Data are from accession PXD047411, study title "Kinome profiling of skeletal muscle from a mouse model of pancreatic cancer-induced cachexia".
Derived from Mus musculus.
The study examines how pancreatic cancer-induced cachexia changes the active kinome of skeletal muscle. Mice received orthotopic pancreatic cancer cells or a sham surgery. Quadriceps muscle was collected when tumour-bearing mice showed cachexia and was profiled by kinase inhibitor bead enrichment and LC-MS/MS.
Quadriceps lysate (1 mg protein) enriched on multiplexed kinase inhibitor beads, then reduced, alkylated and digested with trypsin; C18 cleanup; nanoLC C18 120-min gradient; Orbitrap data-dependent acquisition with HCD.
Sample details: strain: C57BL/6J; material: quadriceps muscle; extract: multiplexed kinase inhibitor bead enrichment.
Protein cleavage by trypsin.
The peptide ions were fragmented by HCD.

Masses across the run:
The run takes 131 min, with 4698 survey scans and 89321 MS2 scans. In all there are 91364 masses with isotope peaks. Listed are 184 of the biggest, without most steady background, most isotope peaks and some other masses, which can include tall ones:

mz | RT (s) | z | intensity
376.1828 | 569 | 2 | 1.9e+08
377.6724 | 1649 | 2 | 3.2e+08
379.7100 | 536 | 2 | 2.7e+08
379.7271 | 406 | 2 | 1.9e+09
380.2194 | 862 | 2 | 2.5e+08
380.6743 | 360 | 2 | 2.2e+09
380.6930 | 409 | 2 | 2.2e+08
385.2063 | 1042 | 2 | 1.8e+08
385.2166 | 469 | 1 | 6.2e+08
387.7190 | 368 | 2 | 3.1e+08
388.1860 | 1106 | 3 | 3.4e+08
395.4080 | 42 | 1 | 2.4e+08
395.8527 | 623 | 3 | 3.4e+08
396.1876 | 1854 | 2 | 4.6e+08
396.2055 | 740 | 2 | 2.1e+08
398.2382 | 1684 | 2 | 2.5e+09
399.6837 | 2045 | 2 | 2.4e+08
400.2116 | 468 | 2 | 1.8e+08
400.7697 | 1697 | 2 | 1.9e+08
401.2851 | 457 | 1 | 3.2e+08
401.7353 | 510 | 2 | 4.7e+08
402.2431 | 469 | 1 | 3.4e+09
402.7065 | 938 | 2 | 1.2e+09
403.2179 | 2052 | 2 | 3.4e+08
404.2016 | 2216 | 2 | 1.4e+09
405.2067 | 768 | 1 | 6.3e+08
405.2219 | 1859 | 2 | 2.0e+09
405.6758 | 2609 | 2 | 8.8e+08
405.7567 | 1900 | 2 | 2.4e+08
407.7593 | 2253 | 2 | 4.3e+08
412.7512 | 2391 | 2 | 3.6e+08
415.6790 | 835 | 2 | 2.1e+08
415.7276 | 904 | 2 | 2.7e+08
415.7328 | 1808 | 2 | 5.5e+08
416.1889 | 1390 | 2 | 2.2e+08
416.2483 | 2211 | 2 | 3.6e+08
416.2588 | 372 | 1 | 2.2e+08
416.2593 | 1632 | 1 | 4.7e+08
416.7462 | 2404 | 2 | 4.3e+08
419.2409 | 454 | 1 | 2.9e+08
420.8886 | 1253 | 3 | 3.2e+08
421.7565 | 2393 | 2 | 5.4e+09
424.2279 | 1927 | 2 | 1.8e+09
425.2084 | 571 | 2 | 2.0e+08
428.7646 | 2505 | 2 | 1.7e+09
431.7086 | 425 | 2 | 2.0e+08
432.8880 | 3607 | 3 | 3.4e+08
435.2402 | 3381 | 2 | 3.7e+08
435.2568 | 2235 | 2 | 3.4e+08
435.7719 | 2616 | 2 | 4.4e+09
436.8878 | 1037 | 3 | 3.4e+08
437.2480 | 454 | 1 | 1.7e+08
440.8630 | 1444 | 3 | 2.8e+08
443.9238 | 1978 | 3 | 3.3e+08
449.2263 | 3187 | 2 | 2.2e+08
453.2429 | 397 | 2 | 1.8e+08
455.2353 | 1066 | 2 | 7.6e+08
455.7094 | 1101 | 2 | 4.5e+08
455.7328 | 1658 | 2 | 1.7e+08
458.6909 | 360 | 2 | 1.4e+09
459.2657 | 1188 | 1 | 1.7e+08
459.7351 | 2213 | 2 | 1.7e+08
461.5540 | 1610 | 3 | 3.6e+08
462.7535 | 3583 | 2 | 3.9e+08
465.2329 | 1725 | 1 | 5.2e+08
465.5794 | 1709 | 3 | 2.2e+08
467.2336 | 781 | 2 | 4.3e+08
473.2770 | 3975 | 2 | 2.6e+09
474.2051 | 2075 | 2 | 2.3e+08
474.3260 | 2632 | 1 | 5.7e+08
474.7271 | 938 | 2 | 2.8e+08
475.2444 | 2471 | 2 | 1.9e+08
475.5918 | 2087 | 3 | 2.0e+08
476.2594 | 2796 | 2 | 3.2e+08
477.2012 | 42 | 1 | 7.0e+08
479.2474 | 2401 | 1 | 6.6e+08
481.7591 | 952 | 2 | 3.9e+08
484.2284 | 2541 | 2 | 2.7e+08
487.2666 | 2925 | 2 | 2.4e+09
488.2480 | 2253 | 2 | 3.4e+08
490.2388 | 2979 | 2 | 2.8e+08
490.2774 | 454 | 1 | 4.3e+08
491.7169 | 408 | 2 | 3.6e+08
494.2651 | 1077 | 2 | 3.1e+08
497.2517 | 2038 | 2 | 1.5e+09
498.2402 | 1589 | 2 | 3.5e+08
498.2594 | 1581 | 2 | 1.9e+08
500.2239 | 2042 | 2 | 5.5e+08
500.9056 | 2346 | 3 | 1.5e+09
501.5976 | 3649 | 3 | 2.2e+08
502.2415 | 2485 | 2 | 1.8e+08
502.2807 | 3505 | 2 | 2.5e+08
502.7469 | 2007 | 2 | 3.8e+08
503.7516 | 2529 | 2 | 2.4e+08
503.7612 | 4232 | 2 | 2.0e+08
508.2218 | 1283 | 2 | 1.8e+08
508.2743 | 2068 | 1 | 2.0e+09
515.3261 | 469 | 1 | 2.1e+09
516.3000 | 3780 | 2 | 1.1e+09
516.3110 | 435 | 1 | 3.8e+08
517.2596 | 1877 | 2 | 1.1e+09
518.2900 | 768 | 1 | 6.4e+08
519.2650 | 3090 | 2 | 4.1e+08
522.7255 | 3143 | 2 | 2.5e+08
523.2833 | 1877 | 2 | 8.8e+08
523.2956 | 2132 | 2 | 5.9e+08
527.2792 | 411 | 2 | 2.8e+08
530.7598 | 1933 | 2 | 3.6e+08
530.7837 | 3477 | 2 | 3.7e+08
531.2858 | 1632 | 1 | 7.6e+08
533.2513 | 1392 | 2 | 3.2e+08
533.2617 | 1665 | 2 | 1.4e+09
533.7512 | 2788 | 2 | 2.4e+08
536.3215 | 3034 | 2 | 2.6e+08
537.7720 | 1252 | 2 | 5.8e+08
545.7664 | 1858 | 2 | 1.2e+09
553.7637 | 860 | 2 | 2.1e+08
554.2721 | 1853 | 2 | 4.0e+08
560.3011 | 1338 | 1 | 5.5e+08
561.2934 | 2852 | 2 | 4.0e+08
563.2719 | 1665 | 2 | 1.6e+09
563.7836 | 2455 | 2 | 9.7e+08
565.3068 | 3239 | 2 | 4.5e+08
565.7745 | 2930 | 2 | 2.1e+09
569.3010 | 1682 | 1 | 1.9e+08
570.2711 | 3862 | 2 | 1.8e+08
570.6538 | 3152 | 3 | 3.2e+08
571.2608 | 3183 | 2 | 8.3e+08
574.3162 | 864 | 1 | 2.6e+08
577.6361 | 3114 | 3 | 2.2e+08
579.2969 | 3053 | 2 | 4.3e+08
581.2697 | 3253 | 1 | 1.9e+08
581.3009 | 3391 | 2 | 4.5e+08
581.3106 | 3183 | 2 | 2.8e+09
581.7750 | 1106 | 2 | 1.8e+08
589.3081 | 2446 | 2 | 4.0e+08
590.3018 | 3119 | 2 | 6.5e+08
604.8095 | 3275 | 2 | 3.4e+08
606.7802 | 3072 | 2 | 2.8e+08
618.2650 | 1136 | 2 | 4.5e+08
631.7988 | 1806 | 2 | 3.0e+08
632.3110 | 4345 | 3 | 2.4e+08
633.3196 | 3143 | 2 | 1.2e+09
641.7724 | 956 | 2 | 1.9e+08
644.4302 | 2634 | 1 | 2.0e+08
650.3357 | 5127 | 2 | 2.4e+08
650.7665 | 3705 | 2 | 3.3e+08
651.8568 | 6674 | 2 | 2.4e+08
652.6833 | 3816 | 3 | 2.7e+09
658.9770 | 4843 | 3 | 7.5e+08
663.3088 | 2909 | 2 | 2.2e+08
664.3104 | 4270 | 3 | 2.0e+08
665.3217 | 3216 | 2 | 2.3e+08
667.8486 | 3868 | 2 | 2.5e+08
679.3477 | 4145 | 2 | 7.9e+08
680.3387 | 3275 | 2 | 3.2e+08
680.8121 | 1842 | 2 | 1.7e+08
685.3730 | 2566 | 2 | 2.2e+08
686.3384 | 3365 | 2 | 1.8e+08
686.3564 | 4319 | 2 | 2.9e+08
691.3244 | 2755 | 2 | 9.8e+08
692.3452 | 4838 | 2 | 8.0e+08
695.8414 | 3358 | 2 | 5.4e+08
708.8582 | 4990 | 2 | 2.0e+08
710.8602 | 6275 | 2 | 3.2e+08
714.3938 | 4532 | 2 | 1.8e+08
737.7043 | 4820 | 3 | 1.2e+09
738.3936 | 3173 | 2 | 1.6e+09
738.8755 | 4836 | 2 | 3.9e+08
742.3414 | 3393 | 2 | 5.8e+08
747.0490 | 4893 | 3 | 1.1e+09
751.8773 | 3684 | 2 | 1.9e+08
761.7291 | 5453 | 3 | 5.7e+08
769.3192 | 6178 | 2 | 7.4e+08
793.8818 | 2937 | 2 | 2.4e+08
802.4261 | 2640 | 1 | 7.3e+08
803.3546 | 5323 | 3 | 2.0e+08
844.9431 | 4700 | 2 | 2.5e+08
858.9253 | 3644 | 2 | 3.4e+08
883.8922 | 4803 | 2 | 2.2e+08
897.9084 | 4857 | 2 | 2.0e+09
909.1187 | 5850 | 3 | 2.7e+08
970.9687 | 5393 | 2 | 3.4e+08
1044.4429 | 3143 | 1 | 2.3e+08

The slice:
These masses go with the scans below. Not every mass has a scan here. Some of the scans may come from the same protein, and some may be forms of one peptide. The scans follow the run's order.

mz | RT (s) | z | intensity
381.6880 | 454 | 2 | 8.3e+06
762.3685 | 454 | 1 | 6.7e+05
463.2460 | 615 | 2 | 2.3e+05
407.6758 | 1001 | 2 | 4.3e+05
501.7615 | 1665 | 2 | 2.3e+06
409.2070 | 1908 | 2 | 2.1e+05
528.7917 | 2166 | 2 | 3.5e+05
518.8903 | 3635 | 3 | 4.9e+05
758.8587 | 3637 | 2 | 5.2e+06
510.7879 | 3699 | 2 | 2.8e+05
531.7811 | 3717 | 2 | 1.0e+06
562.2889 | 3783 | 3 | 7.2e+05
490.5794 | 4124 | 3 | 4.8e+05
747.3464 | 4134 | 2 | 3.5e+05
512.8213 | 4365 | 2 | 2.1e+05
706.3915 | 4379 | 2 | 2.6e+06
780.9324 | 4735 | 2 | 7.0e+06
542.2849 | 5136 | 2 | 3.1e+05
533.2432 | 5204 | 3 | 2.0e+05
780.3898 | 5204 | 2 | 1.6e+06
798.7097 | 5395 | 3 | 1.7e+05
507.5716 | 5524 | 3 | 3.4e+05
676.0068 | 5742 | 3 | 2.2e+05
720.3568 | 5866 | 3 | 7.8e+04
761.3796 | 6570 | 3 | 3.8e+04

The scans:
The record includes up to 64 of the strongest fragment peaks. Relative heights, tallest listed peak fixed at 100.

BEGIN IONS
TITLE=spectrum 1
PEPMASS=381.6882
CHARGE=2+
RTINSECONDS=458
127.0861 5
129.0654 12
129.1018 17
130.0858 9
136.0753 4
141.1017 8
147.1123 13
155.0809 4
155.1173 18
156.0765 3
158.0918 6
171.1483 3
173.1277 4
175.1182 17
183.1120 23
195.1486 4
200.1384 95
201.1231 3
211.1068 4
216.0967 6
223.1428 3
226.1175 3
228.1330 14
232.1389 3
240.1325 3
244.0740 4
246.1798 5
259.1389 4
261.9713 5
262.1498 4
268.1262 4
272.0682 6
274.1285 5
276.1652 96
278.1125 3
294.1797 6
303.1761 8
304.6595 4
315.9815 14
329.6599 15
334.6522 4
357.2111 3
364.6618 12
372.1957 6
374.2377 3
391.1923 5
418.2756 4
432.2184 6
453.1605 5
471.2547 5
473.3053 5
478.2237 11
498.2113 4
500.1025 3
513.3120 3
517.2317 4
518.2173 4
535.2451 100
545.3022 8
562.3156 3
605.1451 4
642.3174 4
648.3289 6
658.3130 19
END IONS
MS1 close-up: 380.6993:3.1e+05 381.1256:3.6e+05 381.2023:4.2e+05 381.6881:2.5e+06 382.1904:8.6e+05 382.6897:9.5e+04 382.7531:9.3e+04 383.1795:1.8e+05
Fragment ions: y1 at 175.1182, y2 at 276.1652, y3 at 391.1923, y4 at 478.2237, y5 at 535.2451, y5++ at 268.1262, y6 at 648.3289, b2 at 228.1330, y1-NH3 at 158.0918, y2-NH3 at 259.1389, y5-H2O at 517.2317, y5-NH3 at 518.2173, b2-NH3 at 211.1068, a2 at 200.1384
Best hit: NLGSDTR
Confidence: very high, 99%
Source protein: Titin (Ttn, A2ASS6)

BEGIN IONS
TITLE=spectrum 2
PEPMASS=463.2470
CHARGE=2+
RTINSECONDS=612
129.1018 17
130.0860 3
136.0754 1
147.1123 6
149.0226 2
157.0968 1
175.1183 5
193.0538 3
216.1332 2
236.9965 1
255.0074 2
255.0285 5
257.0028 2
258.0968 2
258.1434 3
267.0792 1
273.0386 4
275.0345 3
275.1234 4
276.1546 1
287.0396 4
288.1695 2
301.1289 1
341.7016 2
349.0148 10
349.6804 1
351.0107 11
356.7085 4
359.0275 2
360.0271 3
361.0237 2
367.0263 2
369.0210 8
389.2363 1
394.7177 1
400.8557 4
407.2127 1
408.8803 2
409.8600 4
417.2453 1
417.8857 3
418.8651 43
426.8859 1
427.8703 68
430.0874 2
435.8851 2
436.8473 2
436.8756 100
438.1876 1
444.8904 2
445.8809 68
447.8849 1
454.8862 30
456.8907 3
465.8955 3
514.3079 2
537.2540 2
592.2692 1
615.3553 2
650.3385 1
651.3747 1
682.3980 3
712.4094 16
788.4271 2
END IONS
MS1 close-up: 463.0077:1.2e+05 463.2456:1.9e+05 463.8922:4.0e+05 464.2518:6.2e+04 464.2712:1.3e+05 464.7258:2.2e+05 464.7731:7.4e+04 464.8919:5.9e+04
Fragment ions: y1 at 147.1123, y2 at 276.1546, y3 at 389.2363, y5 at 651.3747, y6 at 788.4271, y6++ at 394.7177, b2 at 275.1234, b3 at 438.1876, b4 at 537.2540, b5 at 650.3385, y1-H2O at 129.1018, y1-NH3 at 130.0860, y2-H2O at 258.1434, imm Y at 136.0754
Best hit: HHYVIEK
Confidence: moderate, 80%
Source protein: Titin (Ttn, A2ASS6), if the peptide is right

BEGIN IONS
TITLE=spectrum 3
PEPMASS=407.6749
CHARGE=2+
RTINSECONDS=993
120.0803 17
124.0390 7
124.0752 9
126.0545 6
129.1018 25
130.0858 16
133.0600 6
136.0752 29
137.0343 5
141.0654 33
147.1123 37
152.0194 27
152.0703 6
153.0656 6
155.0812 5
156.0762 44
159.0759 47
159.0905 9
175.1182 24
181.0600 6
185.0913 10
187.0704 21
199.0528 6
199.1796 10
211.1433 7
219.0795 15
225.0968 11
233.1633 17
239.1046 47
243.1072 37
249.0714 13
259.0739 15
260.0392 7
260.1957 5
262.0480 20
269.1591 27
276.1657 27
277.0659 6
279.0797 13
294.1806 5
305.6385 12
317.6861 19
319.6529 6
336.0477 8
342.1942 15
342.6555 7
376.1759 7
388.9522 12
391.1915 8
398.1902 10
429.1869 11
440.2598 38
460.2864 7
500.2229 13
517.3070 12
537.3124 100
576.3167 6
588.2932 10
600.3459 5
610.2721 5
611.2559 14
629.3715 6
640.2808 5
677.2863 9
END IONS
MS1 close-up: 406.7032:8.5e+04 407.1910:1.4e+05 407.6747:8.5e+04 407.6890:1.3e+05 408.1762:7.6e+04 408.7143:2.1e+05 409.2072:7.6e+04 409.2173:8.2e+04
Fragment ions: y1 at 156.0762, y2 at 243.1072, y3 at 429.1869, y4 at 500.2229, b2 at 187.0704, y2-H2O at 225.0968, y5-H2O at 610.2721, y5-NH3 at 611.2559, y5-H2O++ at 305.6385, a2 at 159.0759, imm W at 159.0905
Best hit: GEQAWSH
Confidence: very high, 99%
Source protein: Titin (Ttn, A2ASS6)

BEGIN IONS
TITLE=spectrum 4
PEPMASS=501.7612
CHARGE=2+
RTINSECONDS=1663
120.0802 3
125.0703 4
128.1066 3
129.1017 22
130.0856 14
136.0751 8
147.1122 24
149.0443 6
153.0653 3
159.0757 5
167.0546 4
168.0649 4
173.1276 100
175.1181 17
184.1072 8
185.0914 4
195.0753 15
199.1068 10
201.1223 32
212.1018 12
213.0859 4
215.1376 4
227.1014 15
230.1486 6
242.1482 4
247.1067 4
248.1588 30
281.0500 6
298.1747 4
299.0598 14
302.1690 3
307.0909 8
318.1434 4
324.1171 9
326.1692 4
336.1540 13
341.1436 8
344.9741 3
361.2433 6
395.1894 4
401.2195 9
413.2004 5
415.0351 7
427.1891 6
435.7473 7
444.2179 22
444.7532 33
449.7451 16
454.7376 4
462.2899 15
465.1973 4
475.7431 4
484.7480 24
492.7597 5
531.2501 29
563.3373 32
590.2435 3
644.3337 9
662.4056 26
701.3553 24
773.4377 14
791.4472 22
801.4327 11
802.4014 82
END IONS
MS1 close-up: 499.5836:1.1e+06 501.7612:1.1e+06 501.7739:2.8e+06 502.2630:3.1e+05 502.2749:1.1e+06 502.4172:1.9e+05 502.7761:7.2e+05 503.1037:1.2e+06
Fragment ions: y1 at 175.1181, y4 at 444.2179, y5 at 531.2501, y6 at 644.3337, y7 at 701.3553, y8 at 802.4014, b2 at 201.1223, b3 at 302.1690, y4-NH3 at 427.1891, a2 at 173.1276, precursor-H2O++ at 492.7597, LSP internal at 298.1747
Best hit: TVTGLSPGDR
Confidence: very high, 99%
Source protein: Titin (Ttn, A2ASS6)

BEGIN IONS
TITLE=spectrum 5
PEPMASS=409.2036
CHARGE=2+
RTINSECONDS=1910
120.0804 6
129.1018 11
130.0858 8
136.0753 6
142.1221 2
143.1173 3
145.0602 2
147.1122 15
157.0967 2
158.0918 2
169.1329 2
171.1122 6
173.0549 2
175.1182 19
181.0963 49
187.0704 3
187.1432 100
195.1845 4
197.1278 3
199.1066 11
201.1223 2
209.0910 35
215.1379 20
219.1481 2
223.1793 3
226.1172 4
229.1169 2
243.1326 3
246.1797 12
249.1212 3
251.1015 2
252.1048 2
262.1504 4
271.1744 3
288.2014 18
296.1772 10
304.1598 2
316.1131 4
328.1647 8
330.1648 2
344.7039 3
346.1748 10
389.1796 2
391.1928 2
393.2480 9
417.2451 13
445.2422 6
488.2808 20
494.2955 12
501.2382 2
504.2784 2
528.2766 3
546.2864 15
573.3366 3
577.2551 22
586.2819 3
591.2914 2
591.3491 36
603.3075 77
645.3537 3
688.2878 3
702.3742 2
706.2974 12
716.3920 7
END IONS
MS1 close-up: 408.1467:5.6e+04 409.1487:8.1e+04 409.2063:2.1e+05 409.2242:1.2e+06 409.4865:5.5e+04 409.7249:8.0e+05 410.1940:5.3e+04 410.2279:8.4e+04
Fragment ions: y1 at 175.1182, y2 at 304.1598, y3 at 417.2451, y4 at 546.2864, y5 at 645.3537, y6 at 702.3742, b2 at 173.0549, y1-NH3 at 158.0918, y4-H2O at 528.2766, a2 at 145.0602
Best hit: DGVEIER
Confidence: high, 90%
Source protein: Titin (Ttn, A2ASS6)

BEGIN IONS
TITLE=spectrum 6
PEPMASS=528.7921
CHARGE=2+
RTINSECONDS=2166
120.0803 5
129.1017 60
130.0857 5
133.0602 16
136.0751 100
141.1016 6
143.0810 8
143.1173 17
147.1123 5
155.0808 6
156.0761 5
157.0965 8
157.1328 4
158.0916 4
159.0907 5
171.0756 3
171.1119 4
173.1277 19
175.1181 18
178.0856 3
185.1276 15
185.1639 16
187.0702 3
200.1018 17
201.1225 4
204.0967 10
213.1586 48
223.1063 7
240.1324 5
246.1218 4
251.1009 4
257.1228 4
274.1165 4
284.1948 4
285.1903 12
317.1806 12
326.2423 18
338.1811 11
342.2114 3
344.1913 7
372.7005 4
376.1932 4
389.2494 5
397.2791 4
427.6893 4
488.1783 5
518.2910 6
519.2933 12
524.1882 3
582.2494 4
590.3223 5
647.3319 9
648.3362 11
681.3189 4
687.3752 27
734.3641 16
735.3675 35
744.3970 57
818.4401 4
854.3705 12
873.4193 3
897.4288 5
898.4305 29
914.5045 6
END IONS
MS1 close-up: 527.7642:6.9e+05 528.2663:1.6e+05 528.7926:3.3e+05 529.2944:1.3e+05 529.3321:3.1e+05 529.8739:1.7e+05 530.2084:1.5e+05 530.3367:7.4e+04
Fragment ions: y1 at 175.1181, y6 at 590.3223, y7 at 687.3752, y7++ at 344.1913, y8 at 744.3970, y8++ at 372.7005, y10 at 914.5045, b2 at 143.0810, b3 at 200.1018, y1-NH3 at 158.0916
Best hit: AAGIGPASGISR
Confidence: very high, 99%
Source protein: Titin (Ttn, A2ASS6)

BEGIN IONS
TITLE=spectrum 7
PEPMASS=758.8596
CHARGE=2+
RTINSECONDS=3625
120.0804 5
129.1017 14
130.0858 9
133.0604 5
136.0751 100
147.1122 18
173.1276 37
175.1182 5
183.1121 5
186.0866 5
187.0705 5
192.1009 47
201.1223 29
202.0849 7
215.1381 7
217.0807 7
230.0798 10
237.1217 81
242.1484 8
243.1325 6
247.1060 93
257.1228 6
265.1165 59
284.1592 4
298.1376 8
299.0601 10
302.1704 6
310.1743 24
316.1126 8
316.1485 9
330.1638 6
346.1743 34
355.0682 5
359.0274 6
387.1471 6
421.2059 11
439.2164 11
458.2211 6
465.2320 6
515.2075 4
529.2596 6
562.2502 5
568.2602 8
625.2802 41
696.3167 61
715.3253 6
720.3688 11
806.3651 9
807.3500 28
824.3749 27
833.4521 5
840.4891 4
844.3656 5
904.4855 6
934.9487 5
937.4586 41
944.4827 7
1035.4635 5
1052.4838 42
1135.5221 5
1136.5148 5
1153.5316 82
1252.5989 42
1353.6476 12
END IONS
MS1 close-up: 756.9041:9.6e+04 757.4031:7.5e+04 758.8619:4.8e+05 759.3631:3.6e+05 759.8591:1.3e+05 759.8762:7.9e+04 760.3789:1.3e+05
Fragment ions: y1 at 147.1122, y2 at 310.1743, y3 at 439.2164, y4 at 568.2602, y5 at 625.2802, y6 at 696.3167, y7 at 824.3749, y8 at 937.4586, y9 at 1052.4838, y10 at 1153.5316, y11 at 1252.5989, y12 at 1353.6476, b2 at 265.1165, b4 at 465.2320, y1-H2O at 129.1017, y1-NH3 at 130.0858, y3-H2O at 421.2059, y7-H2O at 806.3651, y7-NH3 at 807.3500, y9-NH3 at 1035.4635, y10-H2O at 1135.5221, y10-NH3 at 1136.5148, b2-H2O at 247.1060, b3-H2O at 346.1743, b5-H2O at 562.2502, a2 at 237.1217, TV-CO internal at 173.1276, TV-H2O internal at 183.1121, GE internal at 187.0705, TV internal at 201.1223, TD internal at 217.0807, LQ internal at 242.1484, QAG internal at 257.1228, TVT-H2O internal at 284.1592, VTD-H2O internal at 298.1376, TVT internal at 302.1704, GEE internal at 316.1126, VTD internal at 316.1485, TDL internal at 330.1638, AGEE internal at 387.1471, TDLQ internal at 458.2211, imm Y at 136.0751
Best hit: YTVTDLQAGEEYK
Confidence: very high, 99%
Source protein: Titin (Ttn, A2ASS6)

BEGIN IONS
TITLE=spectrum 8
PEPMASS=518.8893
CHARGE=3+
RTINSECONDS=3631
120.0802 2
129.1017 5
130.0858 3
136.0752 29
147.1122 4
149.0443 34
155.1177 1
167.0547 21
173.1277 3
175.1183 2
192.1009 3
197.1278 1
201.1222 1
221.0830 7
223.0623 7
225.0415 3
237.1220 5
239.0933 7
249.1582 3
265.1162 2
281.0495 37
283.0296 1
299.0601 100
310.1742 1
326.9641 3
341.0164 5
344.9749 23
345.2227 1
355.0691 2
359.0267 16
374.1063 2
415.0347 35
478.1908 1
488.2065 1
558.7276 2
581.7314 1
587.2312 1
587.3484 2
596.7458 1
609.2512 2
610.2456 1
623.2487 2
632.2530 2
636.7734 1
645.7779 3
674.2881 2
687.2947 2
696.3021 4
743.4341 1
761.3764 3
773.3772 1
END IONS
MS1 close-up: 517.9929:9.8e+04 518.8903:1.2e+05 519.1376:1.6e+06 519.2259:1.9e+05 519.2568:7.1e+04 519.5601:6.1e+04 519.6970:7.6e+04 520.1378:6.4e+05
Fragment ions: y1 at 147.1122, y2 at 310.1742, y8++ at 488.2065, y11++ at 645.7779, y12++ at 696.3021, b2 at 265.1162, y1-H2O at 129.1017, y1-NH3 at 130.0858, y11-H2O++ at 636.7734, y12-H2O++ at 687.2947, a2 at 237.1220, imm Y at 136.0752
Best hit: YTVTDLQAGEEYK with a calcium ion in place of two protons (+37.947 Da); the site is not settled
Confidence: low, 40%
Source protein: Titin (Ttn, A2ASS6), if the peptide is right

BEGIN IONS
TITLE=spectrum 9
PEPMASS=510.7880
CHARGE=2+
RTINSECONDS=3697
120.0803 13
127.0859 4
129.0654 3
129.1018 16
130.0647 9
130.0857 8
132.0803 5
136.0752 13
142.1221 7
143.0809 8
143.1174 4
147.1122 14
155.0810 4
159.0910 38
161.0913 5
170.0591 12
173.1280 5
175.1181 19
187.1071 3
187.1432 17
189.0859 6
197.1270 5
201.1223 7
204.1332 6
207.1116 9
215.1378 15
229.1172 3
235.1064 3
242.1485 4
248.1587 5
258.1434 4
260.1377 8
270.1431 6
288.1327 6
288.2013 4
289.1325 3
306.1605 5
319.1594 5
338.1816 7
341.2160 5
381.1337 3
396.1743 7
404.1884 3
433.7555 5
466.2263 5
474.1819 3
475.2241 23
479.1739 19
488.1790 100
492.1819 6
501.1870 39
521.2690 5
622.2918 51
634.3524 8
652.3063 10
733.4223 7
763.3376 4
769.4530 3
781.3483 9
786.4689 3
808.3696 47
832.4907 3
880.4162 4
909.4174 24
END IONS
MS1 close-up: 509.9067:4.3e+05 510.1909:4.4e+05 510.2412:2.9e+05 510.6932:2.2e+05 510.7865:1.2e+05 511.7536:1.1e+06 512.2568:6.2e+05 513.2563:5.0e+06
Fragment ions: y1 at 147.1122, y2 at 248.1587, y4 at 521.2690, y5 at 634.3524, y6 at 733.4223, y7 at 832.4907, b2 at 189.0859, y1-H2O at 129.1018, y1-NH3 at 130.0857, b3-H2O at 270.1431, a2 at 161.0913, imm W at 159.0910
Best hit: TSVVLSWTK
Confidence: high, 90%
Source protein: Titin (Ttn, A2ASS6)

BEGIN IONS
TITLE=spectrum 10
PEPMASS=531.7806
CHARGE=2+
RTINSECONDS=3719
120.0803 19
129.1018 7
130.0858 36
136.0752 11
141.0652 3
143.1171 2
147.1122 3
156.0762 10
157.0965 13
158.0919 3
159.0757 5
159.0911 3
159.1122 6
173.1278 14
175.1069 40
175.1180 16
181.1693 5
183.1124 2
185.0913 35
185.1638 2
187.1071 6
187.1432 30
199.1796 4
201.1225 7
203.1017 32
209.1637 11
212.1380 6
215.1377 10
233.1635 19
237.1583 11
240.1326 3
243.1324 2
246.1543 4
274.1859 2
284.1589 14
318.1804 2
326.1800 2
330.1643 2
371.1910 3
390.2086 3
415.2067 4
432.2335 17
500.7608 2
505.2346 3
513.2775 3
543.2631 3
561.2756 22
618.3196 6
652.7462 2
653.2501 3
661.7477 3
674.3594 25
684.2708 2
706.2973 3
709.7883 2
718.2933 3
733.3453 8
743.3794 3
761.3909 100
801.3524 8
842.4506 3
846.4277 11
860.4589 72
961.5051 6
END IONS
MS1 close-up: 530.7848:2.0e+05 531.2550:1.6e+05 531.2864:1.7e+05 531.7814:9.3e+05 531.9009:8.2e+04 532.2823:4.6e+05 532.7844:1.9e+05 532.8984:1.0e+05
Fragment ions: y1 at 175.1180, y2 at 246.1543, y3 at 432.2335, y4 at 561.2756, y5 at 674.3594, y6 at 761.3909, y7 at 860.4589, y8 at 961.5051, b2 at 203.1017, y1-NH3 at 158.0919, y3-NH3 at 415.2067, y4-H2O at 543.2631, y6-H2O at 743.3794, y7-H2O at 842.4506, b2-H2O at 185.0913, b3-H2O at 284.1589, b4-H2O at 371.1910, a2 at 175.1069, VS-CO internal at 159.1122, TV-CO internal at 173.1278, TV-H2O internal at 183.1124, VS internal at 187.1071, TV internal at 201.1225, LE-CO internal at 215.1377, LE internal at 243.1324, SLE internal at 330.1643, imm W at 159.0911
Best hit: TTVSLEWAR
Confidence: very high, 99%
Source protein: Titin (Ttn, A2ASS6)

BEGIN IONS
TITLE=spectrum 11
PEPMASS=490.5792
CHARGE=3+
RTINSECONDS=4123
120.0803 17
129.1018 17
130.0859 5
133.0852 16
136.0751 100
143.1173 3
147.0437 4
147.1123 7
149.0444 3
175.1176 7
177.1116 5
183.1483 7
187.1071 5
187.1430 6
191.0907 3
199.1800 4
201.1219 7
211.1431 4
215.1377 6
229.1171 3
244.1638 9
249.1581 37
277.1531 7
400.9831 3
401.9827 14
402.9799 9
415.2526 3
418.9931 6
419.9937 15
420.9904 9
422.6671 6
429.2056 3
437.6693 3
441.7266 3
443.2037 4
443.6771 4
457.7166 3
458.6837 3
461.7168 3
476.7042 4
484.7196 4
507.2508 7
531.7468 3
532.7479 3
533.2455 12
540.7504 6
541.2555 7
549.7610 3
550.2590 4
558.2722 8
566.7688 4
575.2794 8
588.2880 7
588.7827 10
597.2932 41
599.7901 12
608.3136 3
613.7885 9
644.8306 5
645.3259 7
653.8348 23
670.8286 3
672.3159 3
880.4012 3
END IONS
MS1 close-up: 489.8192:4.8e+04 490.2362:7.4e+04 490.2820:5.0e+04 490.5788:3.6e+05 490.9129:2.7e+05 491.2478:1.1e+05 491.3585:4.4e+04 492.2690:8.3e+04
Fragment ions: no assignments
Best hit: none found

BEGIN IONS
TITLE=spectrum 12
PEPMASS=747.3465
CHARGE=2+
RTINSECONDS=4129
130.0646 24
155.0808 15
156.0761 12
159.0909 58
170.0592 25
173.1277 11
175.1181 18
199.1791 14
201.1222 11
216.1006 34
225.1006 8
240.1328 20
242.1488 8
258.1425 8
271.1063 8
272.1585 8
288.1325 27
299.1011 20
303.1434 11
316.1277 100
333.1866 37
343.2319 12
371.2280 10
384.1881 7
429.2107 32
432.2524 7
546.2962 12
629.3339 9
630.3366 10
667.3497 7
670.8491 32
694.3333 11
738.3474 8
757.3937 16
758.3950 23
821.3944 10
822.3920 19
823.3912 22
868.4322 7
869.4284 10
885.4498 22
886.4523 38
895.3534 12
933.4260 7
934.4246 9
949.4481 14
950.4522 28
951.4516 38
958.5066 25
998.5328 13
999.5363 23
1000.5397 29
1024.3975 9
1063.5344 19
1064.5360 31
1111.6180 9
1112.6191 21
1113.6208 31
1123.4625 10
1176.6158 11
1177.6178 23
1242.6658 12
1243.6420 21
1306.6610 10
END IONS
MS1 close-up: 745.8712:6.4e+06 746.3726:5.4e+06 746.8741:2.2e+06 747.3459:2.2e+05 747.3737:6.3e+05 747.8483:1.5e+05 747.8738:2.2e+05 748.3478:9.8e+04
Fragment ions: y1 at 156.0761, y2 at 303.1434, y7 at 895.3534, y8 at 1024.3975, y9 at 1123.4625, b2 at 201.1222, b3 at 258.1425, b4 at 371.2280, b3-H2O at 240.1328, a2 at 173.1277, a4 at 343.2319
Best hit: VTGLVEGNEYEFH
Confidence: high, 90%
Source protein: Titin (Ttn, A2ASS6)

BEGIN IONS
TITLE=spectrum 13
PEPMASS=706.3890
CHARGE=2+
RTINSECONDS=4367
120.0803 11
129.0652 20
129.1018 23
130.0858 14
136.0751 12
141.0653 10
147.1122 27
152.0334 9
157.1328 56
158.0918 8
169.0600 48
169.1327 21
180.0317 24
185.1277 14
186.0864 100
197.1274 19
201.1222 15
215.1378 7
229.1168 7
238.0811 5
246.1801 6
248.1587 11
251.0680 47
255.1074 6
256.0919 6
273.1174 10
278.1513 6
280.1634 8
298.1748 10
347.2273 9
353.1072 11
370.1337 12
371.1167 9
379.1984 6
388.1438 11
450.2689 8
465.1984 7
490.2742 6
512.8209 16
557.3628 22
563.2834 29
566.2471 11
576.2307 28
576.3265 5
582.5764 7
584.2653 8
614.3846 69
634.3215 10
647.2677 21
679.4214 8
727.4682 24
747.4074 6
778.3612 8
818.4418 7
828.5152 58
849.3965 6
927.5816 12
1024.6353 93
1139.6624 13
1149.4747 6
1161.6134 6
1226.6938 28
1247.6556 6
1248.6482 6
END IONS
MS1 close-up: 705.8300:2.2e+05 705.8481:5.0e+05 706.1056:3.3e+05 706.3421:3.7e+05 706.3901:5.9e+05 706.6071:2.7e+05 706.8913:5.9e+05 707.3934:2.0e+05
Fragment ions: y1 at 147.1122, y2 at 246.1801, y3 at 347.2273, y5 at 557.3628, y6 at 614.3846, y7 at 727.4682, y8 at 828.5152, y9 at 927.5816, y10 at 1024.6353, y10++ at 512.8209, y11 at 1139.6624, y12 at 1226.6938, b2 at 186.0864, b3 at 273.1174, b4 at 388.1438, b6 at 584.2653, y1-H2O at 129.1018, y1-NH3 at 130.0858, b2-NH3 at 169.0600, b3-H2O at 255.1074, b3-NH3 at 256.0919, b4-H2O at 370.1337, b4-NH3 at 371.1167, b13-H2O at 1247.6556, b13-NH3 at 1248.6482, a2 at 158.0918, PV-CO internal at 169.1327, PV internal at 197.1274, VT internal at 201.1222, TI internal at 215.1378, PVT-H2O internal at 280.1634, PVT internal at 298.1748
Best hit: GQSDPVTIGPLTVK
Confidence: very high, 99%
Source protein: Titin (Ttn, A2ASS6)

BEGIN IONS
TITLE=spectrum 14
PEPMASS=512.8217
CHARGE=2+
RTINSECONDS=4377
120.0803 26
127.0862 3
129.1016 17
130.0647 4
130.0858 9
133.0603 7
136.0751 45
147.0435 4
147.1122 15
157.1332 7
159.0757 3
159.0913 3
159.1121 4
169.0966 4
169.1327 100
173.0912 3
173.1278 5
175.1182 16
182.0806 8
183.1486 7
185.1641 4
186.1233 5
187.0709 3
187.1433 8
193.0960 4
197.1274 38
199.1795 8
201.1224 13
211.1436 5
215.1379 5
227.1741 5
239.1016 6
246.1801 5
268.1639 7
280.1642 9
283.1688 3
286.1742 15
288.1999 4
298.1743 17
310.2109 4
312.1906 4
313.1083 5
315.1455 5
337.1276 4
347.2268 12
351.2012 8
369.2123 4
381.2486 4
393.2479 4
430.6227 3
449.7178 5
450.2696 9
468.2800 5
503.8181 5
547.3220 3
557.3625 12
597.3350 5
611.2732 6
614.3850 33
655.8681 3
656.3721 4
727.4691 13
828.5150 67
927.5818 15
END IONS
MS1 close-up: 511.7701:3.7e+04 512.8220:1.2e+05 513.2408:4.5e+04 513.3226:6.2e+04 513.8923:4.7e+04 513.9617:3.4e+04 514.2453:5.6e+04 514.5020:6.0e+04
Compared with scan 13, the neutral mass is about 387.13 Da lighter. Recurring here: scan 13's y1, y2, y3, y5, y6, y7, y8 and y9. Moved by the same mass: scan 13's b6 to 197.1274 (b2 here).
Fragment ions: y1 at 147.1122, y2 at 246.1801, y3 at 347.2268, y5 at 557.3625, y6 at 614.3850, y7 at 727.4691, y8 at 828.5150, y9 at 927.5818, b2 at 197.1274, b3 at 298.1743, b5 at 468.2800, y1-H2O at 129.1016, y1-NH3 at 130.0858, b3-H2O at 280.1642, b4-H2O at 393.2479, b5-H2O at 450.2696, b6-H2O at 547.3220, a2 at 169.1327, precursor-H2O++ at 503.8181, VT-CO internal at 173.1278, PL-CO internal at 183.1486, TI-CO internal at 187.1433, VT internal at 201.1224, PL internal at 211.1436, TI internal at 215.1379, IGP internal at 268.1639, PLT internal at 312.1906, TIGP internal at 369.2123, IGPL internal at 381.2486
Best hit: PVTIGPLTVK
Confidence: very high, 99%
Source protein: Titin (Ttn, A2ASS6)

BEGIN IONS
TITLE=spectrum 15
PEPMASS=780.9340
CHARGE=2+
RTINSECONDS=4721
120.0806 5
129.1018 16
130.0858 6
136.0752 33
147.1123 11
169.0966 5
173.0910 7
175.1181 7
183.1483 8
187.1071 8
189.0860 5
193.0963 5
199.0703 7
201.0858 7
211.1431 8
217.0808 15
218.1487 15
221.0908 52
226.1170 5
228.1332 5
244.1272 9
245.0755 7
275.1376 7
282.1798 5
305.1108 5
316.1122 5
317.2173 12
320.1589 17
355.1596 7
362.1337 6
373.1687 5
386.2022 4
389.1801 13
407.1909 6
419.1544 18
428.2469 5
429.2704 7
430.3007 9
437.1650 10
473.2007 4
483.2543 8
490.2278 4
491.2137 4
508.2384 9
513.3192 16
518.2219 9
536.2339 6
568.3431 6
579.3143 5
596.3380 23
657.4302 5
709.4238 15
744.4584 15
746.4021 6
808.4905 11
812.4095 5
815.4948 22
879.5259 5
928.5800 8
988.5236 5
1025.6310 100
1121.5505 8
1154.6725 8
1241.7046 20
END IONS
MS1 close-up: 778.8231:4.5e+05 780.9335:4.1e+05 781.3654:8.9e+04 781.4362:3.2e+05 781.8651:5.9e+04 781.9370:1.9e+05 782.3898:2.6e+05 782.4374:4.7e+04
Fragment ions: y1 at 147.1123, y2 at 218.1487, y3 at 317.2173, y4 at 430.3007, y6 at 657.4302, y7 at 744.4584, y8 at 815.4948, y9 at 928.5800, y10 at 1025.6310, y10++ at 513.3192, y11 at 1154.6725, y12 at 1241.7046, b2 at 221.0908, b3 at 320.1589, b4 at 407.1909, b5 at 536.2339, y1-H2O at 129.1018, y1-NH3 at 130.0858, b4-H2O at 389.1801, b5-H2O at 518.2219, a2 at 193.0963, a5 at 508.2384, VS-H2O internal at 169.0966, PL-CO internal at 183.1483, VS internal at 187.1071, SE-CO internal at 189.0860, SE-H2O internal at 199.0703, PL internal at 211.1431, SE internal at 217.0808, GVS-H2O internal at 226.1170, NI internal at 228.1332, GVS internal at 244.1272, PLA internal at 282.1798, GVSE internal at 373.1687, LASN internal at 386.2022, SNII internal at 428.2469, PLASN internal at 483.2543, PLASNI internal at 596.3380, imm Y at 136.0752
Best hit: YGVSEPLASNIIVAK
Confidence: very high, 99%
Source protein: Titin (Ttn, A2ASS6)

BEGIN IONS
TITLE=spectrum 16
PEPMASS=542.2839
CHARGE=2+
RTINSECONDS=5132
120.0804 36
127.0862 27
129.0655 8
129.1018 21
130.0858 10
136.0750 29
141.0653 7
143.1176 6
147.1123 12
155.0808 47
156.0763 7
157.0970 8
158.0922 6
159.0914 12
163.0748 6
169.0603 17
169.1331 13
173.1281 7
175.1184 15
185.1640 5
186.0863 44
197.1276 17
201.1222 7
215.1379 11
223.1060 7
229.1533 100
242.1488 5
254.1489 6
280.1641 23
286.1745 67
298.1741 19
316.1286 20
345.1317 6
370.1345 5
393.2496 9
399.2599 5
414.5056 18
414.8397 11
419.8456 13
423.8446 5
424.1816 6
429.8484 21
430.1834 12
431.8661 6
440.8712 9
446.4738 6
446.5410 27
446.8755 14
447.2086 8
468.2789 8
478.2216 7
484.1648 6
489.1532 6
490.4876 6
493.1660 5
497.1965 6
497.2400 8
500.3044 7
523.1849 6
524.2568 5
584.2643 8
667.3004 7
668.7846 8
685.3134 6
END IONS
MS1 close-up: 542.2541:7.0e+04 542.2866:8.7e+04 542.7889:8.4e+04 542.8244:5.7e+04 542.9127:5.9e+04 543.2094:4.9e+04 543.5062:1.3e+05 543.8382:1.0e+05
Compared with scan 13, the neutral mass is about 328.21 Da lighter. Recurring here: that scan's b2 and b6. Moved by the same mass: scan 13's y5 to 229.1533 (y2 here), y6 to 286.1745 (y3 here), y7 to 399.2599 (y4 here), y8 to 500.3044 (y5 here).
Fragment ions: y2 at 229.1533, y3 at 286.1745, y4 at 399.2599, y5 at 500.3044, b2 at 186.0863, b6 at 584.2643, b7 at 685.3134, b2-NH3 at 169.0603, b4-H2O at 370.1345, b7-H2O at 667.3004, a2 at 158.0922, PVT-H2O internal at 280.1641, PVT internal at 298.1741, PVTIG internal at 468.2789
Best hit: GQSDPVTIGPL
Confidence: very high, 99%
Source protein: Titin (Ttn, A2ASS6)

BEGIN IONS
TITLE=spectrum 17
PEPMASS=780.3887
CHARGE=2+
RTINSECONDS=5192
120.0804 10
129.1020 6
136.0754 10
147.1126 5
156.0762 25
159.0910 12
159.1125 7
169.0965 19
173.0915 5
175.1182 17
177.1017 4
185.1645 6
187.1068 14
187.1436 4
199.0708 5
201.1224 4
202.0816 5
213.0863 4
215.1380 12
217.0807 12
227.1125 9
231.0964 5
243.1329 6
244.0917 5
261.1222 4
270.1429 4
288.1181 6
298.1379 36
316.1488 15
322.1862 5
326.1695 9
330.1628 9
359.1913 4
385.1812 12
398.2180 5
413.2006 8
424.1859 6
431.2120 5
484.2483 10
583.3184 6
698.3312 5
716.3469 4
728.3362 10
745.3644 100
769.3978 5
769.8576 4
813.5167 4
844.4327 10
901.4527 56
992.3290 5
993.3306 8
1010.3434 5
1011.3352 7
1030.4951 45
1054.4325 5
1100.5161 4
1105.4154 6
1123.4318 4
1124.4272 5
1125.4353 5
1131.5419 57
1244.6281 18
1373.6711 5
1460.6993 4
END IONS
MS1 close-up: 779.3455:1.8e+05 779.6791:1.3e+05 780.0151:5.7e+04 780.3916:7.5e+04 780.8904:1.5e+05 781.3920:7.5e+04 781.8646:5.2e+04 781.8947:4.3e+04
Fragment ions: y1 at 175.1182, y2 at 322.1862, y5 at 745.3644, y6 at 844.4327, y7 at 901.4527, y8 at 1030.4951, y9 at 1131.5419, y10 at 1244.6281, y11 at 1373.6711, y12 at 1460.6993, b2 at 187.1068, b3 at 316.1488, b7 at 716.3469, y5-NH3 at 728.3362, b2-H2O at 169.0965, b3-H2O at 298.1379, b7-H2O at 698.3312, a2 at 159.1125, LT-CO internal at 187.1436, SE-H2O internal at 199.0708, TE-H2O internal at 213.0863, LT internal at 215.1380, SE internal at 217.0807, TE internal at 231.0964, EL internal at 243.1329, PY internal at 261.1222, TEG internal at 288.1181, SEL internal at 330.1628, PYY internal at 424.1859, SELT internal at 431.2120, imm F at 120.0804, imm Y at 136.0754
Best hit: VSELTEGVPYYFR
Confidence: very high, 99%
Source protein: Titin (Ttn, A2ASS6)

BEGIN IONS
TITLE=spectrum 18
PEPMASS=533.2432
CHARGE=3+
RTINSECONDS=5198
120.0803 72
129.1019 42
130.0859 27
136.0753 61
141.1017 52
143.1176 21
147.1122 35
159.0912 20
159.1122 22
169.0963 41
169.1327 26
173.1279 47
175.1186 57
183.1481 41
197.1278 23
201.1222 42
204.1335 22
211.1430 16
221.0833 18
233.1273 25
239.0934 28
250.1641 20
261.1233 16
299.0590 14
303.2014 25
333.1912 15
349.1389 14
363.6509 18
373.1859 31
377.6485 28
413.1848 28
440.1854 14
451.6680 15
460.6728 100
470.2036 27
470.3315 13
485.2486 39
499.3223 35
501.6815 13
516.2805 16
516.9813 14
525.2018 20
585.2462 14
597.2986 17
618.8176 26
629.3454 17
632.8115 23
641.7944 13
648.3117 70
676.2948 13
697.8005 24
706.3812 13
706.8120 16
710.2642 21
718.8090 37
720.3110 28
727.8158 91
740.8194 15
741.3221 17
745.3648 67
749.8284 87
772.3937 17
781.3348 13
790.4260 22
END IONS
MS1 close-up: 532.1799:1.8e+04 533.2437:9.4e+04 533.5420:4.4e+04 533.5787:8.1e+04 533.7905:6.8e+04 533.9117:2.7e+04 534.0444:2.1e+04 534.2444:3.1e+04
Fragment ions: y1 at 175.1186, y3 at 485.2486, y4 at 648.3117, y5 at 745.3648, y5++ at 373.1859, y9++ at 585.2462, y10++ at 641.7944, y12++ at 749.8284, y11-NH3++ at 697.8005, y12-H2O++ at 740.8194, b2-H2O at 169.0963, a2 at 159.1122, imm F at 120.0803, imm Y at 136.0753, y12-H2O++ M+1 at 741.3221
Best hit: VSELTEGVPYYFR, carrying a calcium ion in place of two protons (+37.947 Da) at an undetermined site
Confidence: high, 90%
Source protein: Titin (Ttn, A2ASS6)

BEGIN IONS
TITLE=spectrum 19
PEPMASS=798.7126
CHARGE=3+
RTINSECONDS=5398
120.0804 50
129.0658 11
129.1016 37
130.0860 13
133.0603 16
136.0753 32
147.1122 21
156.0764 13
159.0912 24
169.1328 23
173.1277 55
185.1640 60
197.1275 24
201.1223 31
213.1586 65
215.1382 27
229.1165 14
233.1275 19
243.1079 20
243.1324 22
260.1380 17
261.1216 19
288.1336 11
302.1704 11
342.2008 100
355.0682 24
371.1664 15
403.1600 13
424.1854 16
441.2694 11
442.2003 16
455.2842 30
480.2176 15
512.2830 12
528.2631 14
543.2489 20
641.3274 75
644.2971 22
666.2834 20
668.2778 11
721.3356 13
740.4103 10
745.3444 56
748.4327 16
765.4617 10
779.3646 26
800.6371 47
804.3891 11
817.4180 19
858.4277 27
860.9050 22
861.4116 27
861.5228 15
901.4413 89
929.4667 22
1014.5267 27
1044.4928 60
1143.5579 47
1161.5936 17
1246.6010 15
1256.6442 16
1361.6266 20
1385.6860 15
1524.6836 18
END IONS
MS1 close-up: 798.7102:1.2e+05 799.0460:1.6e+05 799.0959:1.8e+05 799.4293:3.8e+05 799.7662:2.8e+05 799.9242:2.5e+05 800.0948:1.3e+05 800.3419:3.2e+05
Fragment ions: y1 at 147.1122, y4 at 512.2830, y7 at 817.4180, y12 at 1246.6010, y13 at 1361.6266, y14 at 1524.6836, y16++ at 860.9050, b2 at 201.1223, b3 at 302.1704, y1-H2O at 129.1016, y1-NH3 at 130.0860, a2 at 173.1277, TWD internal at 403.1600, imm F at 120.0804, imm Y at 136.0753, imm W at 159.0912, y16++ M+1 at 861.4116
Best hit: SLTWDAPVYDGGSEVTGFHVEK
Confidence: high, 90%
Source protein: Titin (Ttn, A2ASS6)

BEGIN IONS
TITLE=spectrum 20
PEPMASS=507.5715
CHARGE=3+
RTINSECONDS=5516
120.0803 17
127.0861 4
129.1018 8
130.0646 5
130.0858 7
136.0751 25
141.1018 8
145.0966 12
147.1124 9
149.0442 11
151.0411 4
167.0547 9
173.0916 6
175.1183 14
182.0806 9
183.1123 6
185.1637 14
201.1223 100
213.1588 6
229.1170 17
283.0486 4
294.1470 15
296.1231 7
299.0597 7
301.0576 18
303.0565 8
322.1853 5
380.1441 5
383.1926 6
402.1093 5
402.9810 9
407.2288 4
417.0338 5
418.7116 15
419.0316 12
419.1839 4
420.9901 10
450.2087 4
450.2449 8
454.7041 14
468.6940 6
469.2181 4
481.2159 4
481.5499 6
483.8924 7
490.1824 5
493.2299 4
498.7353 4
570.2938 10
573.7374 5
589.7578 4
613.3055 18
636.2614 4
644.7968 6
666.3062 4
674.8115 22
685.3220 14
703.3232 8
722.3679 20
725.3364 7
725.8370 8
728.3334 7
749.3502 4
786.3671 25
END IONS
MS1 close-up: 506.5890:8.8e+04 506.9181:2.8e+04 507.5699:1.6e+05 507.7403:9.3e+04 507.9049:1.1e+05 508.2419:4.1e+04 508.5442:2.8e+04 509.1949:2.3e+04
Fragment ions: y1 at 175.1183, y2 at 322.1853, y3 at 450.2449, y4 at 613.3055, y5 at 728.3334, y9++ at 589.7578, y11++ at 674.8115, y11+++ at 450.2087, y12++ at 725.3364, y12+++ at 483.8924, b2 at 173.0916, a2 at 145.0966, imm F at 120.0803, imm Y at 136.0751, y12++ M+1 at 725.8370
Best hit: ATGLIEGLDYQFR plus a calcium ion in place of two protons (+37.947 Da), site not determined
Confidence: high, 90%
Source protein: Titin (Ttn, A2ASS6)

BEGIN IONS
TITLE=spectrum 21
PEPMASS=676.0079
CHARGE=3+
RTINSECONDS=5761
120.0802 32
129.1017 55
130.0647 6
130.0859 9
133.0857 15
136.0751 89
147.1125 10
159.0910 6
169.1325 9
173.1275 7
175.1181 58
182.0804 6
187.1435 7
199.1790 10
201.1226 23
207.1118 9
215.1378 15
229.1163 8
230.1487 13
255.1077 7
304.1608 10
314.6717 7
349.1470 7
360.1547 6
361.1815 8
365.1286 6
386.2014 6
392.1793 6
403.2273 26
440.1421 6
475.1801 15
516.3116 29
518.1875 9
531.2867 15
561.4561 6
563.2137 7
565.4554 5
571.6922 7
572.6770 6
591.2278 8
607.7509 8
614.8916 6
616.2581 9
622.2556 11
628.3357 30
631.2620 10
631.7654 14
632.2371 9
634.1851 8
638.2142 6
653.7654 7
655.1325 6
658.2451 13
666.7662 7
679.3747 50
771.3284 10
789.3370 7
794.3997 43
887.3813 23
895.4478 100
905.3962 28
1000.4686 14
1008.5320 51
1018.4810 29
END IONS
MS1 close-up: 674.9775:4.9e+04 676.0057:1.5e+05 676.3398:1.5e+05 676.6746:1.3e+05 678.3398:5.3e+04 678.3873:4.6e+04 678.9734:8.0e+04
Fragment ions: y1 at 175.1181, y2 at 304.1608, y3 at 403.2273, y4 at 516.3116, y5 at 679.3747, y6 at 794.3997, y7 at 895.4478, y8 at 1008.5320, b2 at 230.1487, b9 at 905.3962, b10 at 1018.4810, y3-NH3 at 386.2014, b9-H2O at 887.3813, b10-H2O at 1000.4686, SI-CO internal at 173.1275, IT-CO internal at 187.1435, SI internal at 201.1226, IT internal at 215.1378, VE internal at 229.1163, PDF internal at 360.1547, DYL internal at 392.1793, PDFD internal at 475.1801, imm F at 120.0802, imm Y at 136.0751
Best hit: TKPDFDGGSIITDYLVER
Confidence: very high, 99%
Source protein: Titin (Ttn, A2ASS6)

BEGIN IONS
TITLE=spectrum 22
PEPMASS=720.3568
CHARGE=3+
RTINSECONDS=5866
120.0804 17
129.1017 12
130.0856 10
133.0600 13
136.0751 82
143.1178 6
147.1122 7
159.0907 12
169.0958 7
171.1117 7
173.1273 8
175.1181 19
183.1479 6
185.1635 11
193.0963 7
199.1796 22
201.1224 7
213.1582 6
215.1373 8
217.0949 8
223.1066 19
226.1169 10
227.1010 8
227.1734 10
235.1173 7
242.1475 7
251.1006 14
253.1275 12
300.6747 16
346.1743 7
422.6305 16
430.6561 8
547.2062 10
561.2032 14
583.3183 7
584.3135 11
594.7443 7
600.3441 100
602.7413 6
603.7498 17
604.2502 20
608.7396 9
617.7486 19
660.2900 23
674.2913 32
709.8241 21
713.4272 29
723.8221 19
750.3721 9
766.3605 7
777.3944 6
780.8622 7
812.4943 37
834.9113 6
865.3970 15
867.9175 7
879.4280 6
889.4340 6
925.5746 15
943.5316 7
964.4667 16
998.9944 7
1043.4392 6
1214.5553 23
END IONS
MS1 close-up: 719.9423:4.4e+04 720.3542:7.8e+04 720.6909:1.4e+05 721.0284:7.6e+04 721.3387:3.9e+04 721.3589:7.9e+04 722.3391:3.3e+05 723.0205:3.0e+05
Fragment ions: y1 at 175.1181, y5 at 600.3441, y5++ at 300.6747, y6 at 713.4272, y7 at 812.4943, y8 at 925.5746, y14++ at 777.3944, b2 at 251.1006, y5-NH3 at 583.3183, y16-H2O++ at 889.4340, b3-H2O at 346.1743, a2 at 223.1066, imm Y at 136.0751
Best hit: YSIQNTDSSSLLVIPQVTR with a calcium ion in place of two protons (+37.947 Da); the site is not settled
Confidence: low, 40%
Source protein: Titin (Ttn, A2ASS6), if the peptide is right

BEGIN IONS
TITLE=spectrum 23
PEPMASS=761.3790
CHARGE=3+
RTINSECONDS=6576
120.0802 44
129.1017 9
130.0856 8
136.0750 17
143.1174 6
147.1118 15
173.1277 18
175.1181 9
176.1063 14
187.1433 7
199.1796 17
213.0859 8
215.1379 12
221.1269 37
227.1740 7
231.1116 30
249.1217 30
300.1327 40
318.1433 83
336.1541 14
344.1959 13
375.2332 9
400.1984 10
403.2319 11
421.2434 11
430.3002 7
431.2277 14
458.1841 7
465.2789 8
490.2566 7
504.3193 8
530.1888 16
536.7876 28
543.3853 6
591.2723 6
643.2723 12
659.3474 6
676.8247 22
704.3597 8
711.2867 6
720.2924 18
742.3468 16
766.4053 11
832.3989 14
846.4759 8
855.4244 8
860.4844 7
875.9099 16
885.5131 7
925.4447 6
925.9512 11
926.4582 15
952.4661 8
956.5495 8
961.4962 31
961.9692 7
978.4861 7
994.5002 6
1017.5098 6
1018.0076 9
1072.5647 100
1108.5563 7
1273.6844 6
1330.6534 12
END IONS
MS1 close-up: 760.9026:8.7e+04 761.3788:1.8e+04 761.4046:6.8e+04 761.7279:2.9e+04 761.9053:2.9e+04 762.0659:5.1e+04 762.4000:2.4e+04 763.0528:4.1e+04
Fragment ions: y1 at 175.1181, y3 at 375.2332, y4 at 490.2566, y6 at 766.4053, y8 at 978.4861, y12 at 1330.6534, y15++ at 832.3989, y16++ at 875.9099, y17++ at 925.4447, y19++ at 1017.5098, b2 at 249.1217, b9 at 952.4661, b2-H2O at 231.1116, b3-H2O at 344.1959, a2 at 221.1269, imm F at 120.0802, imm Y at 136.0750, y17++ M+1 at 925.9512, y17++ M+2 at 926.4582, y19++ M+1 at 1018.0076
Best hit: FTLAVSPVDPPGTPDYIDVTR and a sodium ion in place of a proton (+21.982 Da), position not fixed by the fragments
Confidence: high, 90%
Source protein: Titin (Ttn, A2ASS6)

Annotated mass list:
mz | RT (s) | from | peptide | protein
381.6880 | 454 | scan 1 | NLGSDTR | Ttn
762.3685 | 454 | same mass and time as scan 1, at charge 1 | NLGSDTR | Ttn
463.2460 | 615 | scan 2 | HHYVIEK (uncertain) | Ttn, if the peptide is right
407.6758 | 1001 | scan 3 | GEQAWSH | Ttn
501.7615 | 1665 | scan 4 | TVTGLSPGDR | Ttn
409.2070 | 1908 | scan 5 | DGVEIER | Ttn
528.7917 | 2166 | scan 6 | AAGIGPASGISR | Ttn
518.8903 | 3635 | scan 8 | YTVTDLQAGEEYK + a calcium ion in place of two protons (+37.947 Da) (site open) (only a guess) | Ttn, if the peptide is right
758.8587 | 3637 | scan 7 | YTVTDLQAGEEYK | Ttn
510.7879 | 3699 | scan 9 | TSVVLSWTK | Ttn
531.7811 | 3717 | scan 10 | TTVSLEWAR | Ttn
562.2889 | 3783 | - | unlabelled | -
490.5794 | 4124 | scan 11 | unlabelled | -
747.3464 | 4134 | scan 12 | VTGLVEGNEYEFH | Ttn
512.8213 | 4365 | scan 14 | PVTIGPLTVK | Ttn
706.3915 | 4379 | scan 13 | GQSDPVTIGPLTVK | Ttn
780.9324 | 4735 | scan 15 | YGVSEPLASNIIVAK | Ttn
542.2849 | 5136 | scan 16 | GQSDPVTIGPL | Ttn
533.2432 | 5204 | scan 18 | VSELTEGVPYYFR with a calcium ion in place of two protons (+37.947 Da); the site is not settled | Ttn
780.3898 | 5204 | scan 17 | VSELTEGVPYYFR | Ttn
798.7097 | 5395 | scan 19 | SLTWDAPVYDGGSEVTGFHVEK | Ttn
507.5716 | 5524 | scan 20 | ATGLIEGLDYQFR and a calcium ion in place of two protons (+37.947 Da), position not fixed by the fragments | Ttn
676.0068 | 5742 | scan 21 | TKPDFDGGSIITDYLVER | Ttn
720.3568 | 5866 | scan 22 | YSIQNTDSSSLLVIPQVTR, carrying a calcium ion in place of two protons (+37.947 Da) at an undetermined site (only a guess) | Ttn, if the peptide is right
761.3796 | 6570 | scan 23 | FTLAVSPVDPPGTPDYIDVTR + a sodium ion in place of a proton (+21.982 Da) (site open) | Ttn

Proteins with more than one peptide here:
- Scans 1, 3, 4, 5, 6, 7, 9, 10, 12, 13, 14, 15, 16, 17, 18, 19, 20, 21 and 23: 18 peptides of Titin (Ttn, A2ASS6). These scans cover residues 29100-29106, 29266-29290, 29294-29300, 29331-29344, 29526-29540, 29563-29584, 29607-29619, 29637-29657, 29703-29712, 29784-29790, 30003-30015, 30021-30032, 30057-30065, 30102-30114 and 30298-30310 of its 35213 residues. Scans 2, 8 and 22 may belong here too.